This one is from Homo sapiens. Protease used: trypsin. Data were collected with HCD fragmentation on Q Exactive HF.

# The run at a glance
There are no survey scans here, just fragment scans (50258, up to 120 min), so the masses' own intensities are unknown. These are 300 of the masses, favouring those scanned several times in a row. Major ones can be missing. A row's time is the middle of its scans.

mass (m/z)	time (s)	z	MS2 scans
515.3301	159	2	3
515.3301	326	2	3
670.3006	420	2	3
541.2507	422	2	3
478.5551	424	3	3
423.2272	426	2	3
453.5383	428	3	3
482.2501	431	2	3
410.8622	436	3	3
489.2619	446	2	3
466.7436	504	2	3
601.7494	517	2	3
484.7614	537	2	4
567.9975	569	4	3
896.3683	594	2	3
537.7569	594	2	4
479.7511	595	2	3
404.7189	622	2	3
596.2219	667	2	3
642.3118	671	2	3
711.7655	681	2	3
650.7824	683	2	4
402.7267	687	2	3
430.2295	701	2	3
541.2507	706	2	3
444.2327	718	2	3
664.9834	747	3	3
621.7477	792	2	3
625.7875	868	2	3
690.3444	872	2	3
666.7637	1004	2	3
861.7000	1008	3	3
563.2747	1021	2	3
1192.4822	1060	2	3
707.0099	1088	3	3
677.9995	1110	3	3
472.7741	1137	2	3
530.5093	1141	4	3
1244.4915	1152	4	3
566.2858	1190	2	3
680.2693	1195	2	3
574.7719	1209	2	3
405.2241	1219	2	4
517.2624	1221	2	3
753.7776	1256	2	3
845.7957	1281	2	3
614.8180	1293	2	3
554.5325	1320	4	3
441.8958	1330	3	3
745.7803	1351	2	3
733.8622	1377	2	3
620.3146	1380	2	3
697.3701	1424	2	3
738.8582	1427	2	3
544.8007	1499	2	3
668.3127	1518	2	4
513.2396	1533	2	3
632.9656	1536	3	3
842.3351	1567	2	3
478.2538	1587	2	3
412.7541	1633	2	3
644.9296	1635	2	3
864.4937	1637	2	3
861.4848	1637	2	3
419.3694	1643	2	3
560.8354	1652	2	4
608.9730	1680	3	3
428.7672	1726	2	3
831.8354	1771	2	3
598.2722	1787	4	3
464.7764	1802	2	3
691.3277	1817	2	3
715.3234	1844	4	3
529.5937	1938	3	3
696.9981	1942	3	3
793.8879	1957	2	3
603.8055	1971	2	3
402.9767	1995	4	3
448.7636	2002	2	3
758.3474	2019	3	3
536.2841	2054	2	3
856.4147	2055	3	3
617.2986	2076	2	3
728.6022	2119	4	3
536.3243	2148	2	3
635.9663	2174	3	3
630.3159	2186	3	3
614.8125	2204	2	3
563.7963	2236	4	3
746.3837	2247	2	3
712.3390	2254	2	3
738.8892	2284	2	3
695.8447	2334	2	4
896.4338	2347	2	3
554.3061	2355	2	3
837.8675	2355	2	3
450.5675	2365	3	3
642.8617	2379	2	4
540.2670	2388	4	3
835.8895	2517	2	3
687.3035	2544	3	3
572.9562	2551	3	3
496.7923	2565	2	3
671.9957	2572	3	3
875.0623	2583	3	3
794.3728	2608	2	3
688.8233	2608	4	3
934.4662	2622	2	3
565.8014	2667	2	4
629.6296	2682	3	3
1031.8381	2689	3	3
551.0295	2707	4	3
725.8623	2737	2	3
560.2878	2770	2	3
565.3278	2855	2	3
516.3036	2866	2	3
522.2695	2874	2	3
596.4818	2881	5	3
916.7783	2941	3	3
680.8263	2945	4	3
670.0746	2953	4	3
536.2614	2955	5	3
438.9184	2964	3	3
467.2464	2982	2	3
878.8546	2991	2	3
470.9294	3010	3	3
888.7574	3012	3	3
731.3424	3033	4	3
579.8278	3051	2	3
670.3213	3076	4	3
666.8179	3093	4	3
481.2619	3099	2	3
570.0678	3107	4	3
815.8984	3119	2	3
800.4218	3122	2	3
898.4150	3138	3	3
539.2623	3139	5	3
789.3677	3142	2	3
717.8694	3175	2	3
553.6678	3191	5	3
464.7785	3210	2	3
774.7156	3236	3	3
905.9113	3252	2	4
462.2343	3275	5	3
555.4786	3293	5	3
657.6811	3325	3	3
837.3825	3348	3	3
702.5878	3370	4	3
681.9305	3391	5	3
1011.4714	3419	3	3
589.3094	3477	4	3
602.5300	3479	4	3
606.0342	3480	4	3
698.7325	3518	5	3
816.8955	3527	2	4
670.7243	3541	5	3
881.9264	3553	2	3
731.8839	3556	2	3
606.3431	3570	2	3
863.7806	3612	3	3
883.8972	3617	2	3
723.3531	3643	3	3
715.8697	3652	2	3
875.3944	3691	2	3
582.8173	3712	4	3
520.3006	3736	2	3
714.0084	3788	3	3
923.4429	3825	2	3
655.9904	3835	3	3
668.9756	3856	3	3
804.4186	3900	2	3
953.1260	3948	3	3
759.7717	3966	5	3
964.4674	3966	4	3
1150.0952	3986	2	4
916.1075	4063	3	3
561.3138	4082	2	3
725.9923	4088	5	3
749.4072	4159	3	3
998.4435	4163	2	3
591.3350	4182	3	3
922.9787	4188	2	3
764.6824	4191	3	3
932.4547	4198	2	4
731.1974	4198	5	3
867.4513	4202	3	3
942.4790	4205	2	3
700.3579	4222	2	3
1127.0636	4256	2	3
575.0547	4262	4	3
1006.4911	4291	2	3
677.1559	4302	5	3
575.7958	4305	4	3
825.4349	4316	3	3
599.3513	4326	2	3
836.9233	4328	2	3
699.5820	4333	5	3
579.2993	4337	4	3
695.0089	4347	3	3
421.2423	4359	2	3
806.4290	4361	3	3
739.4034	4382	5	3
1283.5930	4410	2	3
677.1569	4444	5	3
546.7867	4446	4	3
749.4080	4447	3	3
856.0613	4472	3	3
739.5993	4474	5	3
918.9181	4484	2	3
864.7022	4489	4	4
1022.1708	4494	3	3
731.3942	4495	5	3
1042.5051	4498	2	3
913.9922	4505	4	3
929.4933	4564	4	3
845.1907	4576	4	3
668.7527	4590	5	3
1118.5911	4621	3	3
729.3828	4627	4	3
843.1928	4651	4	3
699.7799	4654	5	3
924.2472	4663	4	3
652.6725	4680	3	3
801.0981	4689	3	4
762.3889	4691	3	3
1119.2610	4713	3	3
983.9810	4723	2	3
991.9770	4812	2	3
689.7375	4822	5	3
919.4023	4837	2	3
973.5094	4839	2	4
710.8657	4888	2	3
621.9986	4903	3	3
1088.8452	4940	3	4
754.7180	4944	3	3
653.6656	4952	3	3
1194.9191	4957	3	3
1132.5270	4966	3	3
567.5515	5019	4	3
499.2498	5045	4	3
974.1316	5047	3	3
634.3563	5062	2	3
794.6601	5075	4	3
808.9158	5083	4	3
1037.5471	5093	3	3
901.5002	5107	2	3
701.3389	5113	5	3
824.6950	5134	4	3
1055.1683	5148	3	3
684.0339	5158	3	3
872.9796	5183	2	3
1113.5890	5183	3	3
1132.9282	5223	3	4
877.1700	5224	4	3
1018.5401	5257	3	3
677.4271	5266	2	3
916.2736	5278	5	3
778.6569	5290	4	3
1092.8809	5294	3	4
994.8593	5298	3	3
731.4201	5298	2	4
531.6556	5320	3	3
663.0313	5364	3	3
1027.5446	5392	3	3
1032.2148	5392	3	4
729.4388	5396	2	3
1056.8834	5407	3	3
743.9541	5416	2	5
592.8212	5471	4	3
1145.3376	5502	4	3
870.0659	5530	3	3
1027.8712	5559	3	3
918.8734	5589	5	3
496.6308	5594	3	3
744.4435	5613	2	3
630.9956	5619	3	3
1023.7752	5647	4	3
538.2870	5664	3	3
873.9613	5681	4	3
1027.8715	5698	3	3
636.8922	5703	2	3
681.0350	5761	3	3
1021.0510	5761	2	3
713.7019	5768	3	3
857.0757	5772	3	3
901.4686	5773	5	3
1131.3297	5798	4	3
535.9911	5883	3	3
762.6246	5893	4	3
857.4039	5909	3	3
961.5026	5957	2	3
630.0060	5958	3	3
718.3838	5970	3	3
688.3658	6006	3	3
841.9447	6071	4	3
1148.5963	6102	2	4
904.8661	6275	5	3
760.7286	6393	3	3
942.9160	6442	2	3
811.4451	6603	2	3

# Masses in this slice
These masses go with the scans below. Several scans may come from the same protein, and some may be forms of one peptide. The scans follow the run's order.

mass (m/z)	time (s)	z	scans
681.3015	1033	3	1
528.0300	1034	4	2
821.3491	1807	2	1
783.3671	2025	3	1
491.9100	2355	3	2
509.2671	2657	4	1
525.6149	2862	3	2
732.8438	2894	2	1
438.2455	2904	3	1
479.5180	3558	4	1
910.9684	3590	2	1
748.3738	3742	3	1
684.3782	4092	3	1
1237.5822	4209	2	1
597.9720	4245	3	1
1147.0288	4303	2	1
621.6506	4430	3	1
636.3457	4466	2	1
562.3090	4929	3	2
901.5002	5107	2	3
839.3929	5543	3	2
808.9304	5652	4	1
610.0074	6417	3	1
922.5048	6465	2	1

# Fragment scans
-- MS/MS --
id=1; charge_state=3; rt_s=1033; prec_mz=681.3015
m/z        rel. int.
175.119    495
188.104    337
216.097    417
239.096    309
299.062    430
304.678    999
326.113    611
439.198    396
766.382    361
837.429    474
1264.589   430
Possible identities:
- NTDQATM[+15.9949]PDNTAAQKLC[+47.9847]R - 40%
Ion assignments:
  175.12 y1
  326.11 y2
  439.20 y3
  766.38 y6
  837.43 y7
  1264.59 y11
  216.10 b2
  188.10 a2

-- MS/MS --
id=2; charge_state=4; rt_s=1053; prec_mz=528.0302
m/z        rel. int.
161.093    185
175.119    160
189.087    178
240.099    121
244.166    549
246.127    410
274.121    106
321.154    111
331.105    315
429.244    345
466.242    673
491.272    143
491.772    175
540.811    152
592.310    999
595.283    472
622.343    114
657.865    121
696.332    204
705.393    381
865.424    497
Possible identities:
- KRHEVPPHVYAVTEGAYR - 90%
Ion assignments:
  175.12 y1
  466.24 y4
  595.28 y5
  696.33 y6
  491.27 b8++
  540.81 b9++
  622.34 b10++
  657.87 b11++
  321.15 y2-NH3
  491.77 b8++ M+1

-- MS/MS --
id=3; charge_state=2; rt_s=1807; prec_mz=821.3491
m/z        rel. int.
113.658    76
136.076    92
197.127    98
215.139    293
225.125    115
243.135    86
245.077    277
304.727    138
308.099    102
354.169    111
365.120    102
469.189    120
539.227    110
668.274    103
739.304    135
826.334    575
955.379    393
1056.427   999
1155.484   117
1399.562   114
Possible identities:
- ELEDVTESAESM[+31.9898]NR - 85%
Ion assignments:
  539.23 y4
  668.27 y5
  739.30 y6
  826.33 y7
  955.38 y8
  1056.43 y9
  1155.48 y10
  1399.56 y12
  243.14 b2
  225.13 b2-H2O
  354.17 b3-H2O
  469.19 b4-H2O
  215.14 a2
  245.08 int(ED)

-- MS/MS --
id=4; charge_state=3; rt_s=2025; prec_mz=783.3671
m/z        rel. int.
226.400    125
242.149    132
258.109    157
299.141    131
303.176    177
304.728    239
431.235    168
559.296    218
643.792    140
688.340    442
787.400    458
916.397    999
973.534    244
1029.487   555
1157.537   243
Possible identities:
- [+42.0106]-RLDGESSELQEQM[+15.9949]VEQQQR - 65%
Ion assignments:
  303.18 y2
  431.24 y3
  559.30 y4
  688.34 y5
  787.40 y6
  916.40 b8
  1029.49 b9
  1157.54 b10
  643.79 b11++
  242.15 int(LQ)
  258.11 int(QE)

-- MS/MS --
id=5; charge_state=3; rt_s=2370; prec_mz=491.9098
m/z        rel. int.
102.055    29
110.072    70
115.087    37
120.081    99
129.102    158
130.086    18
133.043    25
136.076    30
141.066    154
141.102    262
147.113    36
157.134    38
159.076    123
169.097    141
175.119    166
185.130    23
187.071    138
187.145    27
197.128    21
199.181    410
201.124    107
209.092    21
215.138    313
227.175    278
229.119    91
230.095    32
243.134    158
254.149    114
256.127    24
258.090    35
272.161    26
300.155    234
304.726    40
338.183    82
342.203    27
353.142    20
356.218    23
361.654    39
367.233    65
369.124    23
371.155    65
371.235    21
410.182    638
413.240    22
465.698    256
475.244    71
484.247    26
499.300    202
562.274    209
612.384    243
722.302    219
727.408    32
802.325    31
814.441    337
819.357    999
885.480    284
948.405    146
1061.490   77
Possible identities:
- ADLLLEPC[+57.0215]SHYR - 99%
Ion assignments:
  175.12 y1
  338.18 y2
  475.24 y3
  562.27 y4
  722.30 y5
  361.65 y5++
  819.36 y6
  410.18 y6++
  948.41 y7
  1061.49 y8
  187.07 b2
  300.16 b3
  413.24 b4
  353.14 y5-NH3++
  802.33 y6-NH3
  465.70 y7-H2O++
  159.08 a2
  272.16 a3
  199.18 int(LL-CO)
  201.12 int(DL-CO)
  215.14 int(LE-CO)
  227.18 int(LL)
  229.12 int(DL)
  230.10 int(PC[+57.0215]-CO)
  243.13 int(LE)
  258.09 int(PC[+57.0215])
  342.20 int(DLL)
  356.22 int(LLE)
  102.06 immonium E
  110.07 immonium H
  133.04 immonium C(cam)
  136.08 immonium Y

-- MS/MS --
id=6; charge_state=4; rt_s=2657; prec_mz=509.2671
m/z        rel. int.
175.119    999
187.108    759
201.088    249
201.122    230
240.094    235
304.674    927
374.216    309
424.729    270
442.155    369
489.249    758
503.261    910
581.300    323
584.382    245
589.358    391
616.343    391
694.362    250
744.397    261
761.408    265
Possible identities:
- QRHGQALGELAEQLEQAR - 90%
Ion assignments:
  175.12 y1
  374.22 y3
  503.26 y4
  616.34 y5
  744.40 y6
  424.73 b8++
  489.25 b9++
  581.30 b11++
  201.09 int(AE)

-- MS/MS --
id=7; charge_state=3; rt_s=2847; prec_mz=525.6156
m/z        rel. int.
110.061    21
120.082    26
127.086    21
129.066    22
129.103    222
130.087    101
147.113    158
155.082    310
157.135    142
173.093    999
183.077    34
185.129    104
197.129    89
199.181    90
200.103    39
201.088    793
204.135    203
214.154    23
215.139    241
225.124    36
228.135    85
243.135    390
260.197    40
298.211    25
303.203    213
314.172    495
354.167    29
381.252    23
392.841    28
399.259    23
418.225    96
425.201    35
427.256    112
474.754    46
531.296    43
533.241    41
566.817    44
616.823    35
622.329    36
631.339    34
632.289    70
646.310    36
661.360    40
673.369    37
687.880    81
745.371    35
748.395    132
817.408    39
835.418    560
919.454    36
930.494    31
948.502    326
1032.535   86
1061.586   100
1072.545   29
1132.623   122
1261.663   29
Possible identities:
- AELEALLSSKDDVGK - 99%
Ion assignments:
  147.11 y1
  204.14 y2
  303.20 y3
  661.36 y6
  835.42 y8
  948.50 y9
  474.75 y9++
  1061.59 y10
  531.30 y10++
  1132.62 y11
  566.82 y11++
  1261.66 y12
  631.34 y12++
  687.88 y13++
  201.09 b2
  314.17 b3
  129.10 y1-H2O
  130.09 y1-NH3
  817.41 y8-H2O
  930.49 y9-H2O
  622.33 y12-H2O++
  183.08 b2-H2O
  425.20 b4-H2O
  173.09 a2
  157.14 int(AL-CO)
  185.13 int(AL)
  215.14 int(EL-CO)
  225.12 int(EL-H2O)
  243.14 int(EL)
  298.21 int(ALL)
  427.26 int(LEAL)

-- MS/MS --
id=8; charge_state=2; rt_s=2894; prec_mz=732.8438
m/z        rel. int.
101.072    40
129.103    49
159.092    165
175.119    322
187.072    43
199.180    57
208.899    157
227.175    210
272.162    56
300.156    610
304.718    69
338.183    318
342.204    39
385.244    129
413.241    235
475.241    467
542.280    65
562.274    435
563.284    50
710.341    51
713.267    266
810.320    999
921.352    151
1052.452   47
Relative to scan 5, the neutral mass is about 9.03 Da lighter. The peaks in common include scan 5's b2, b3, b4, y1, y2, y3 and y4. Moved by the same mass: scan 5's y5 to 713.27, y6 to 810.32, y8 to 1052.45.
Possible identities:
- ADLLLEPC[+47.9847]SHYR - 90%
Ion assignments:
  175.12 y1
  338.18 y2
  475.24 y3
  562.27 y4
  713.27 y5
  810.32 y6
  1052.45 y8
  187.07 b2
  300.16 b3
  413.24 b4
  921.35 y7-H2O
  272.16 a3
  385.24 a4
  199.18 int(LL-CO)
  227.18 int(LL)
  342.20 int(DLL)

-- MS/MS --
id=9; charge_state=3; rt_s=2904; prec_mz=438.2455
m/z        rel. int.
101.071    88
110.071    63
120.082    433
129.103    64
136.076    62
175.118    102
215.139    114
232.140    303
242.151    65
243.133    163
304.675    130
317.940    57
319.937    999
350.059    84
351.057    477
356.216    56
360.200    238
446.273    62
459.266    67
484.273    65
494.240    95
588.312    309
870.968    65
Possible identities:
- LELQLQEVQGR - 99%
Ion assignments:
  175.12 y1
  232.14 y2
  360.20 y3
  459.27 y4
  588.31 y5
  243.13 b2
  356.22 b3
  484.27 b4
  215.14 a2
  101.07 immonium Q

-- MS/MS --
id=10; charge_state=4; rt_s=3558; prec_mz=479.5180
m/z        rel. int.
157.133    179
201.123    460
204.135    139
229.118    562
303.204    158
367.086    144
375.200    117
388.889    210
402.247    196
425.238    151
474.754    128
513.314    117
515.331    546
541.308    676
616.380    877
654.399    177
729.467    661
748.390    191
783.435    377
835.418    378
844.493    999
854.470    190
Relative to scan 7, the neutral mass is about 340.22 Da heavier. The peaks in common include that scan's y2, y3, y8 and y9++. Shifted by that mass: that scan's b2 to 541.31 (b5 here), b3 to 654.40 (b6 here).
Possible identities:
- ALRAELEALLSSKDDVGK - 99%
Ion assignments:
  204.14 y2
  303.20 y3
  748.39 y7
  835.42 y8
  474.75 y9++
  541.31 b5
  654.40 b6
  783.44 b7
  854.47 b8
  157.13 a2
  513.31 a5

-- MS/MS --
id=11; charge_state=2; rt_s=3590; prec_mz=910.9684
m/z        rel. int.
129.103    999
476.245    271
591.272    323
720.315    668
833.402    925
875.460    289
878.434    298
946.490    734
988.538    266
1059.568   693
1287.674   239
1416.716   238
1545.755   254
Possible identities:
- KFEEDLLLLEDQNSK - 99%
Ion assignments:
  476.25 y4
  591.27 y5
  720.32 y6
  833.40 y7
  946.49 y8
  1059.57 y9
  1287.67 y11
  1416.72 y12
  1545.76 y13
  875.46 b7
  988.54 b8
  129.10 y1-H2O

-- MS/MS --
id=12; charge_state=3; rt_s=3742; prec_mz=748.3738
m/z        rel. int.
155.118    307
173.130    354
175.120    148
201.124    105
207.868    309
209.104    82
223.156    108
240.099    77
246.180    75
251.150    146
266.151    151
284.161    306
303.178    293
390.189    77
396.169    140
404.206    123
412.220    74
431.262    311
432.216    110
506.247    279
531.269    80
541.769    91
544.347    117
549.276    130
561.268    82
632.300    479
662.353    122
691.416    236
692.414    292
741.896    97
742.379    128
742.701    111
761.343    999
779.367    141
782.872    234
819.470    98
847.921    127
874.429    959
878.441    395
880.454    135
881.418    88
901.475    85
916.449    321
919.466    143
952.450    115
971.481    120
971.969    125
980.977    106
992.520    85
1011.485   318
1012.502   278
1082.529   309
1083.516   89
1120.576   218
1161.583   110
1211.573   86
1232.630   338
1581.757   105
Possible identities:
- [+42.0106]-LQQHIQELEAHLEAEEGAR - 80%
Ion assignments:
  175.12 y1
  303.18 y3
  432.22 y4
  561.27 y5
  632.30 y6
  761.34 y7
  874.43 y8
  1011.49 y9
  506.25 y9++
  1082.53 y10
  541.77 y10++
  1211.57 y11
  1581.76 y14
  847.92 y15++
  916.45 y16++
  284.16 b2
  412.22 b3
  549.28 b4
  919.47 b7
  1161.58 b9
  1232.63 b10
  741.90 b12++
  782.87 y14-NH3++
  971.48 y17-H2O++
  971.97 y17-NH3++
  266.15 b2-H2O
  531.27 b4-H2O
  742.38 precursor-H2O+++
  742.70 precursor-NH3+++
  209.10 int(AH)
  223.16 int(HI-CO)
  251.15 int(HI)

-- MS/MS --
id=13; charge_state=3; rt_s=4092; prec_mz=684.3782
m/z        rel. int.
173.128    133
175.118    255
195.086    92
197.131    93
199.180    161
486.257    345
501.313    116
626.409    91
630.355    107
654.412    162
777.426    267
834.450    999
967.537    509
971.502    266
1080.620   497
Possible identities:
- RLVWVPSELHGFEAAALR - 90%
Ion assignments:
  175.12 y1
  501.31 y5
  630.36 y6
  777.43 y7
  834.45 y8
  971.50 y9
  486.26 y9++
  654.41 b5
  967.54 b8
  1080.62 b9
  195.09 int(HG)

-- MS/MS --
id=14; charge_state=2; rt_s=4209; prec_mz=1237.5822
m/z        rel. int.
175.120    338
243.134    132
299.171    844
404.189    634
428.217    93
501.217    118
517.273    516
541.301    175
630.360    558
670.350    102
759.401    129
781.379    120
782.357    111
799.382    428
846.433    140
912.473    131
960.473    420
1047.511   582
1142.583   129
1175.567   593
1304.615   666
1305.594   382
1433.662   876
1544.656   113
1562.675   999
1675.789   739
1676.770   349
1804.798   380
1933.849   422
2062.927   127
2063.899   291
Possible identities:
- LGQLEEELEEEQSNSELLNDR - 99%
Ion assignments:
  175.12 y1
  404.19 y3
  517.27 y4
  630.36 y5
  759.40 y6
  846.43 y7
  960.47 y8
  1047.51 y9
  1175.57 y10
  1304.62 y11
  1433.66 y12
  1562.68 y13
  1675.79 y14
  1804.80 y15
  1933.85 y16
  2062.93 y17
  299.17 b3
  541.30 b5
  670.35 b6
  799.38 b7
  912.47 b8
  1544.66 y13-H2O
  781.38 b7-H2O
  782.36 b7-NH3
  243.13 int(LE)
  428.22 int(GQLE)
  501.22 int(LEEE)

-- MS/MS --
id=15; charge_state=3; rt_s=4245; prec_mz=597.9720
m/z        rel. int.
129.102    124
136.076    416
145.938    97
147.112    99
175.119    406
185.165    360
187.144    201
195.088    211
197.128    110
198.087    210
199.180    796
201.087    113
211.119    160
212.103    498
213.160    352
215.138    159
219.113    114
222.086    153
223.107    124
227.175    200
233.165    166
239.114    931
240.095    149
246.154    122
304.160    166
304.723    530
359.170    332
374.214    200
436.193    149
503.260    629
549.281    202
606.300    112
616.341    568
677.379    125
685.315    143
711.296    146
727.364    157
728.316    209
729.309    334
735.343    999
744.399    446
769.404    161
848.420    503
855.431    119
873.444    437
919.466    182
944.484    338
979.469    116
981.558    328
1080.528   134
Possible identities:
- [+42.0106]-HGQALGELAEQLEQAR - 25%
Ion assignments:
  175.12 y1
  246.15 y2
  374.21 y3
  503.26 y4
  616.34 y5
  744.40 y6
  873.44 y7
  944.48 y8
  436.19 b4
  549.28 b5
  606.30 b6
  735.34 b7
  848.42 b8
  919.47 b9
  727.36 y6-NH3
  855.43 y7-H2O
  769.40 y14-H2O++
  359.17 b7-H2O++
  201.09 int(AE)

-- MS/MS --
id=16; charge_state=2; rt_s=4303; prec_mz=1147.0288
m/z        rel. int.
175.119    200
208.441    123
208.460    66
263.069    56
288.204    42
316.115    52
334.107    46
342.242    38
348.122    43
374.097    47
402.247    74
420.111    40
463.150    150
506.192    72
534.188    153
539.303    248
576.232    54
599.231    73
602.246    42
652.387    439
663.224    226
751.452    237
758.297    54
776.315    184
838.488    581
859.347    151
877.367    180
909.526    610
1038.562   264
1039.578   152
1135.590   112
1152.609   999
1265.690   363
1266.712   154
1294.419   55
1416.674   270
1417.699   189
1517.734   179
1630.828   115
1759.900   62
Possible identities:
- AEDM[+15.9949]AELTC[+47.9847]LNEASVLHNLR - 90%
Ion assignments:
  175.12 y1
  288.20 y2
  402.25 y3
  539.30 y4
  652.39 y5
  751.45 y6
  838.49 y7
  909.53 y8
  1038.56 y9
  1152.61 y10
  1265.69 y11
  1416.67 y12
  1517.73 y13
  1630.83 y14
  316.12 b3
  463.15 b4
  534.19 b5
  663.22 b6
  776.32 b7
  877.37 b8
  1135.59 y10-NH3
  599.23 b6-CH4SO
  758.30 b7-H2O
  859.35 b8-H2O
  506.19 a5
  263.07 int(DM[+15.9949])
  334.11 int(DM[+15.9949]A)
  348.12 int(M[+15.9949]AE)

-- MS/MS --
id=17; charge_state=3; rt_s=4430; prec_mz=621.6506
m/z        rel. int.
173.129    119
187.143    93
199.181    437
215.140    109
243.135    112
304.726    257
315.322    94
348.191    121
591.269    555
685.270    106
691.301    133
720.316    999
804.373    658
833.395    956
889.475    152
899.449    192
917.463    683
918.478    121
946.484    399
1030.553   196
Compared with scan 11, this peptide measures about 42.01 Da heavier. Recurring here: that scan's y5, y6, y7 and y8. Shifted by that mass: scan 11's b7 to 917.46, b8 to 1030.55.
Possible identities:
- [+42.0106]-KFEEDLLLLEDQNSK - 80%
Ion assignments:
  348.19 y3
  591.27 y5
  720.32 y6
  833.40 y7
  946.48 y8
  691.30 b5
  804.37 b6
  917.46 b7
  1030.55 b8
  899.45 b7-H2O
  215.14 int(LE-CO)
  243.14 int(LE)

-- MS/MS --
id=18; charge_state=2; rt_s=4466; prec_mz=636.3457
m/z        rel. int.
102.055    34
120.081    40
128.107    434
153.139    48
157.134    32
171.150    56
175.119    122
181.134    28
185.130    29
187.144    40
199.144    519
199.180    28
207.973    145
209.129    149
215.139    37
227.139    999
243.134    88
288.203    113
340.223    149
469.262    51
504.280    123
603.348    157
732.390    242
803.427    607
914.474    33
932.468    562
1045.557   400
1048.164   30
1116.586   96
Possible identities:
- [+42.0106]-LALEAEVSELR - 85%
Ion assignments:
  175.12 y1
  288.20 y2
  504.28 y4
  603.35 y5
  732.39 y6
  803.43 y7
  932.47 y8
  1045.56 y9
  1116.59 y10
  227.14 b2
  340.22 b3
  469.26 b4
  209.13 b2-H2O
  128.11 a1
  199.14 a2
  157.13 int(AL-CO)
  185.13 int(AL)
  215.14 int(LE-CO)
  243.13 int(LE)
  102.06 immonium E

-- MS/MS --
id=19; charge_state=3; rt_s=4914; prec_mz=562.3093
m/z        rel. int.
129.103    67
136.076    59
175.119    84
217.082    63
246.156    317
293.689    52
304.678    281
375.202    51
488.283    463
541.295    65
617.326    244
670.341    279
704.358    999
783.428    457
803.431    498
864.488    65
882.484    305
Possible identities:
- [+42.0106]-KQELELVVSELEAR - 65%
Ion assignments:
  175.12 y1
  246.16 y2
  375.20 y3
  488.28 y4
  617.33 y5
  704.36 y6
  803.43 y7
  541.30 b4
  670.34 b5
  783.43 b6
  882.48 b7
  864.49 b7-H2O
  217.08 int(SE)

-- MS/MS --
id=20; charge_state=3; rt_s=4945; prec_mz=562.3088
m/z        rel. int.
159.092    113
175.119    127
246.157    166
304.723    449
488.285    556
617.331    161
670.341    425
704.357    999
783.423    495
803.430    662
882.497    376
Possible identities:
- [+42.0106]-KQELELVVSELEAR - 80%
Ion assignments:
  175.12 y1
  246.16 y2
  488.29 y4
  617.33 y5
  704.36 y6
  803.43 y7
  670.34 b5
  783.42 b6
  882.50 b7

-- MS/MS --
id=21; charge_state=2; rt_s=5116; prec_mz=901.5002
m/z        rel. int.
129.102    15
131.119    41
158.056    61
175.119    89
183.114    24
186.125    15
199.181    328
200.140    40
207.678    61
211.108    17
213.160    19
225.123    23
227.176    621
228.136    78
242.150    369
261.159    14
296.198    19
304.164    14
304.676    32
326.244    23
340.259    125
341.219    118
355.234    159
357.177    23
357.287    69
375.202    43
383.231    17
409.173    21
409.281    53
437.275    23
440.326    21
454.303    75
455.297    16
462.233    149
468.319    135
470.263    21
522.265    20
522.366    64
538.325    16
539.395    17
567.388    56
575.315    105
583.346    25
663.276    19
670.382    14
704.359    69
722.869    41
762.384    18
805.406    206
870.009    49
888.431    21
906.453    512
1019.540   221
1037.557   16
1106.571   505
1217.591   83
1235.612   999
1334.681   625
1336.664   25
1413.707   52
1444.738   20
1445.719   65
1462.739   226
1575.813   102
Possible identities:
- LLLQVESLTTELSAER - 99%
Ion assignments:
  175.12 y1
  304.16 y2
  375.20 y3
  462.23 y4
  575.32 y5
  704.36 y6
  805.41 y7
  906.45 y8
  1019.54 y9
  1106.57 y10
  1235.61 y11
  1334.68 y12
  1462.74 y13
  1575.81 y14
  227.18 b2
  340.26 b3
  468.32 b4
  567.39 b5
  1217.59 y11-H2O
  1444.74 y13-H2O
  1445.72 y13-NH3
  722.87 y13-H2O++
  199.18 a2
  440.33 a4
  539.40 a5
  200.14 int(QV-CO)
  228.14 int(QV)
  242.15 int(LQ)
  341.22 int(LQV)
  355.23 int(LLQ)
  357.18 int(QVE)
  454.30 int(LLQV)
  470.26 int(LQVE)

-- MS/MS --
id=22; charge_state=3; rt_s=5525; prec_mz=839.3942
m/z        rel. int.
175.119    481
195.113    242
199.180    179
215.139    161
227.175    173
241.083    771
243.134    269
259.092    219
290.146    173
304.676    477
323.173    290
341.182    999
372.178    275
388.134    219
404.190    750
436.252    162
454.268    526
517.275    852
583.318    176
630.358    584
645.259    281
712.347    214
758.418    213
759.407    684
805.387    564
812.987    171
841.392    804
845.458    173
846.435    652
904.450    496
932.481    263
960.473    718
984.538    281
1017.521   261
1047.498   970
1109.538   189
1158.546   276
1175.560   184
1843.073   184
Against scan 14, the neutral mass is about 42.01 Da heavier. The peaks in common include scan 14's y3, y4, y5, y6, y7, y8, y9 and y10. Moved by the same mass: scan 14's b3 to 341.18, b5 to 583.32, b6 to 712.35, b7 to 841.39.
Possible identities:
- [+42.0106]-LGQLEEELEEEQSNSELLNDR - 85%
Ion assignments:
  175.12 y1
  290.15 y2
  404.19 y3
  517.28 y4
  630.36 y5
  759.41 y6
  846.44 y7
  960.47 y8
  1047.50 y9
  1175.56 y10
  341.18 b3
  454.27 b4
  583.32 b5
  712.35 b6
  841.39 b7
  1158.55 y10-NH3
  195.11 b2-H2O
  323.17 b3-H2O
  436.25 b4-H2O
  199.18 int(LL-CO)
  215.14 int(LE-CO)
  227.18 int(LL)
  241.08 int(EE-H2O)
  243.13 int(LE)
  259.09 int(EE)
  372.18 int(LEE)
  388.13 int(EEE)

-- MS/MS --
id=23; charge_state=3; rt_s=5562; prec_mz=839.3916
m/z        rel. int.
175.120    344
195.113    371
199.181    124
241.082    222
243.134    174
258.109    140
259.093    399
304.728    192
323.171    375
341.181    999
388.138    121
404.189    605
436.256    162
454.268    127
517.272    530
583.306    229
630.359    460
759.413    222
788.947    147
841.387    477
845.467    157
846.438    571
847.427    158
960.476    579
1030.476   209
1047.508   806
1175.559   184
Same precursor as scan 22. Recurring here: that scan's y3, y4, y5, y6, y7, y8, y9 and y10.
Possible identities:
- [+42.0106]-LGQLEEELEEEQSNSELLNDR - 85%
Ion assignments:
  175.12 y1
  404.19 y3
  517.27 y4
  630.36 y5
  759.41 y6
  846.44 y7
  960.48 y8
  1047.51 y9
  1175.56 y10
  341.18 b3
  454.27 b4
  583.31 b5
  841.39 b7
  1030.48 y9-NH3
  195.11 b2-H2O
  323.17 b3-H2O
  436.26 b4-H2O
  241.08 int(EE-H2O)
  243.13 int(LE)
  258.11 int(EQ)
  259.09 int(EE)
  388.14 int(EEE)

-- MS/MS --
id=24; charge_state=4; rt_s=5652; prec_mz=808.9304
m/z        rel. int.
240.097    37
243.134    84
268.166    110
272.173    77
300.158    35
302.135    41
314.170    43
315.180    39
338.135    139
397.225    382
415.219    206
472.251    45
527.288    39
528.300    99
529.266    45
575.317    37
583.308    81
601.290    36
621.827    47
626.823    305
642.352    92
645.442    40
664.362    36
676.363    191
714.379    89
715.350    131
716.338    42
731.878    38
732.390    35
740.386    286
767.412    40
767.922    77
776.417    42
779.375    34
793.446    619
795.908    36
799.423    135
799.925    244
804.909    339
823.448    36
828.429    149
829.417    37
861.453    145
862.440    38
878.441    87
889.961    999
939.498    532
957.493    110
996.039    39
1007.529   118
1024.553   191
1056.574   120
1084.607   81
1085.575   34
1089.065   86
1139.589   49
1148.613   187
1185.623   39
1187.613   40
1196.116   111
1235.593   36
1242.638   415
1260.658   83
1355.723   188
Possible identities:
- LTAEIWKDVEGIVGLEQVSSLGDGPPGGRPR - 99%
Ion assignments:
  272.17 y2
  793.45 y8
  397.23 y8++
  583.31 y12++
  626.82 y13++
  676.36 y14++
  740.39 y15++
  804.91 y16++
  861.45 y17++
  889.96 y18++
  939.50 y19++
  996.04 y20++
  664.36 y20+++
  1024.55 y21++
  1089.07 y22++
  1196.12 y24++
  415.22 b4
  528.30 b5
  714.38 b6
  1056.57 b9
  1185.62 b10
  1242.64 b11
  621.83 b11++
  1355.72 b12
  776.42 y8-NH3
  731.88 y15-NH3++
  795.91 y16-H2O++
  1187.61 y24-NH3++
  268.17 b3-H2O
  243.13 int(EI)
  300.16 int(EGI)
  302.14 int(TAE)
  314.17 int(AEI)
  315.18 int(WK)

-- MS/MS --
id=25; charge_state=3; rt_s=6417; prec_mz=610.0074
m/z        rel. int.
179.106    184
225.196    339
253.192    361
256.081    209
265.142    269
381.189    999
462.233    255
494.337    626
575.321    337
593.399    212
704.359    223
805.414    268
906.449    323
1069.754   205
Relative to scan 21, this peptide measures about 26.01 Da heavier. Shared peaks include that scan's y4, y5, y6, y7 and y8. Shifted by that mass: that scan's b2 to 253.19, b4 to 494.34, b5 to 593.40.
Possible identities:
- [+26.0157]-LLLQVESLTTELSAER - 90%
Ion assignments:
  462.23 y4
  575.32 y5
  704.36 y6
  805.41 y7
  906.45 y8
  253.19 b2
  494.34 b4
  593.40 b5
  225.20 a2

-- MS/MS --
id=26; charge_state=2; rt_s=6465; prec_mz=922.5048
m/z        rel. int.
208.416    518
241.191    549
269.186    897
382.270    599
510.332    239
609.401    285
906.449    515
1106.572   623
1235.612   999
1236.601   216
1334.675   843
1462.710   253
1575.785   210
Possible identities:
- [+42.0106]-LLLQVESLTTELSAER - 40%
Ion assignments:
  906.45 y8
  1106.57 y10
  1235.61 y11
  1334.68 y12
  1462.71 y13
  269.19 b2
  382.27 b3
  510.33 b4
  609.40 b5
  241.19 a2

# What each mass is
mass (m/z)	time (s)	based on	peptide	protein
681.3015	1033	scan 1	NTDQATM[+15.9949]PDNTAAQKLC[+47.9847]R (only a guess)	MYH14, if the peptide is right
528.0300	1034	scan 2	KRHEVPPHVYAVTEGAYR	MYH14
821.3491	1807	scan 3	ELEDVTESAESM[+31.9898]NR	MYH14
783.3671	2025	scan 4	[+42.0106]-RLDGESSELQEQM[+15.9949]VEQQQR (uncertain)	MYH14, if the peptide is right
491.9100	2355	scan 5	ADLLLEPC[+57.0215]SHYR	MYH14
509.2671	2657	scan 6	QRHGQALGELAEQLEQAR	MYH14
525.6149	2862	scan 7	AELEALLSSKDDVGK	MYH14
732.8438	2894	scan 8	ADLLLEPC[+47.9847]SHYR	MYH14
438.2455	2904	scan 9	LELQLQEVQGR	MYH14
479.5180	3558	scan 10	ALRAELEALLSSKDDVGK	MYH14
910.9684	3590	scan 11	KFEEDLLLLEDQNSK	MYH14
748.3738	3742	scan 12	[+42.0106]-LQQHIQELEAHLEAEEGAR (uncertain)	MYH14, if the peptide is right
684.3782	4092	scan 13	RLVWVPSELHGFEAAALR	MYH14
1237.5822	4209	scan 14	LGQLEEELEEEQSNSELLNDR	MYH14
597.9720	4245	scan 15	[+42.0106]-HGQALGELAEQLEQAR (only a guess)	MYH14, if the peptide is right
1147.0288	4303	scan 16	AEDM[+15.9949]AELTC[+47.9847]LNEASVLHNLR	MYH14
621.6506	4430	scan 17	[+42.0106]-KFEEDLLLLEDQNSK (uncertain)	MYH14, if the peptide is right
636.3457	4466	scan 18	[+42.0106]-LALEAEVSELR	MYH14
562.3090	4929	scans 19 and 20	[+42.0106]-KQELELVVSELEAR (uncertain)	MYH14, if the peptide is right
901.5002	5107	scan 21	LLLQVESLTTELSAER	MYH14
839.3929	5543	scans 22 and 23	[+42.0106]-LGQLEEELEEEQSNSELLNDR	MYH14
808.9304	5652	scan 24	LTAEIWKDVEGIVGLEQVSSLGDGPPGGRPR	MYH14
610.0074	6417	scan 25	[+26.0157]-LLLQVESLTTELSAER	MYH14
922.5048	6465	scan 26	[+42.0106]-LLLQVESLTTELSAER (only a guess)	MYH14, if the peptide is right

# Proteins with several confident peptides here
- Scans 2, 3, 5, 6, 7, 8, 9, 10, 11, 13, 14, 16, 18, 21, 22, 23, 24 and 25: 14 peptides of Myosin-14 (MYH14, Q7Z406). These scans cover residues 54-71, 107-126, 166-183, 317-328, 633-663, 999-1013, 1216-1233, 1244-1254, 1274-1284, 1525-1542, 1755-1775, 1779-1794 and 1923-1936 of its 1995 residues. Scans 1, 4, 12, 15, 17, 19, 20 and 26 may belong here too.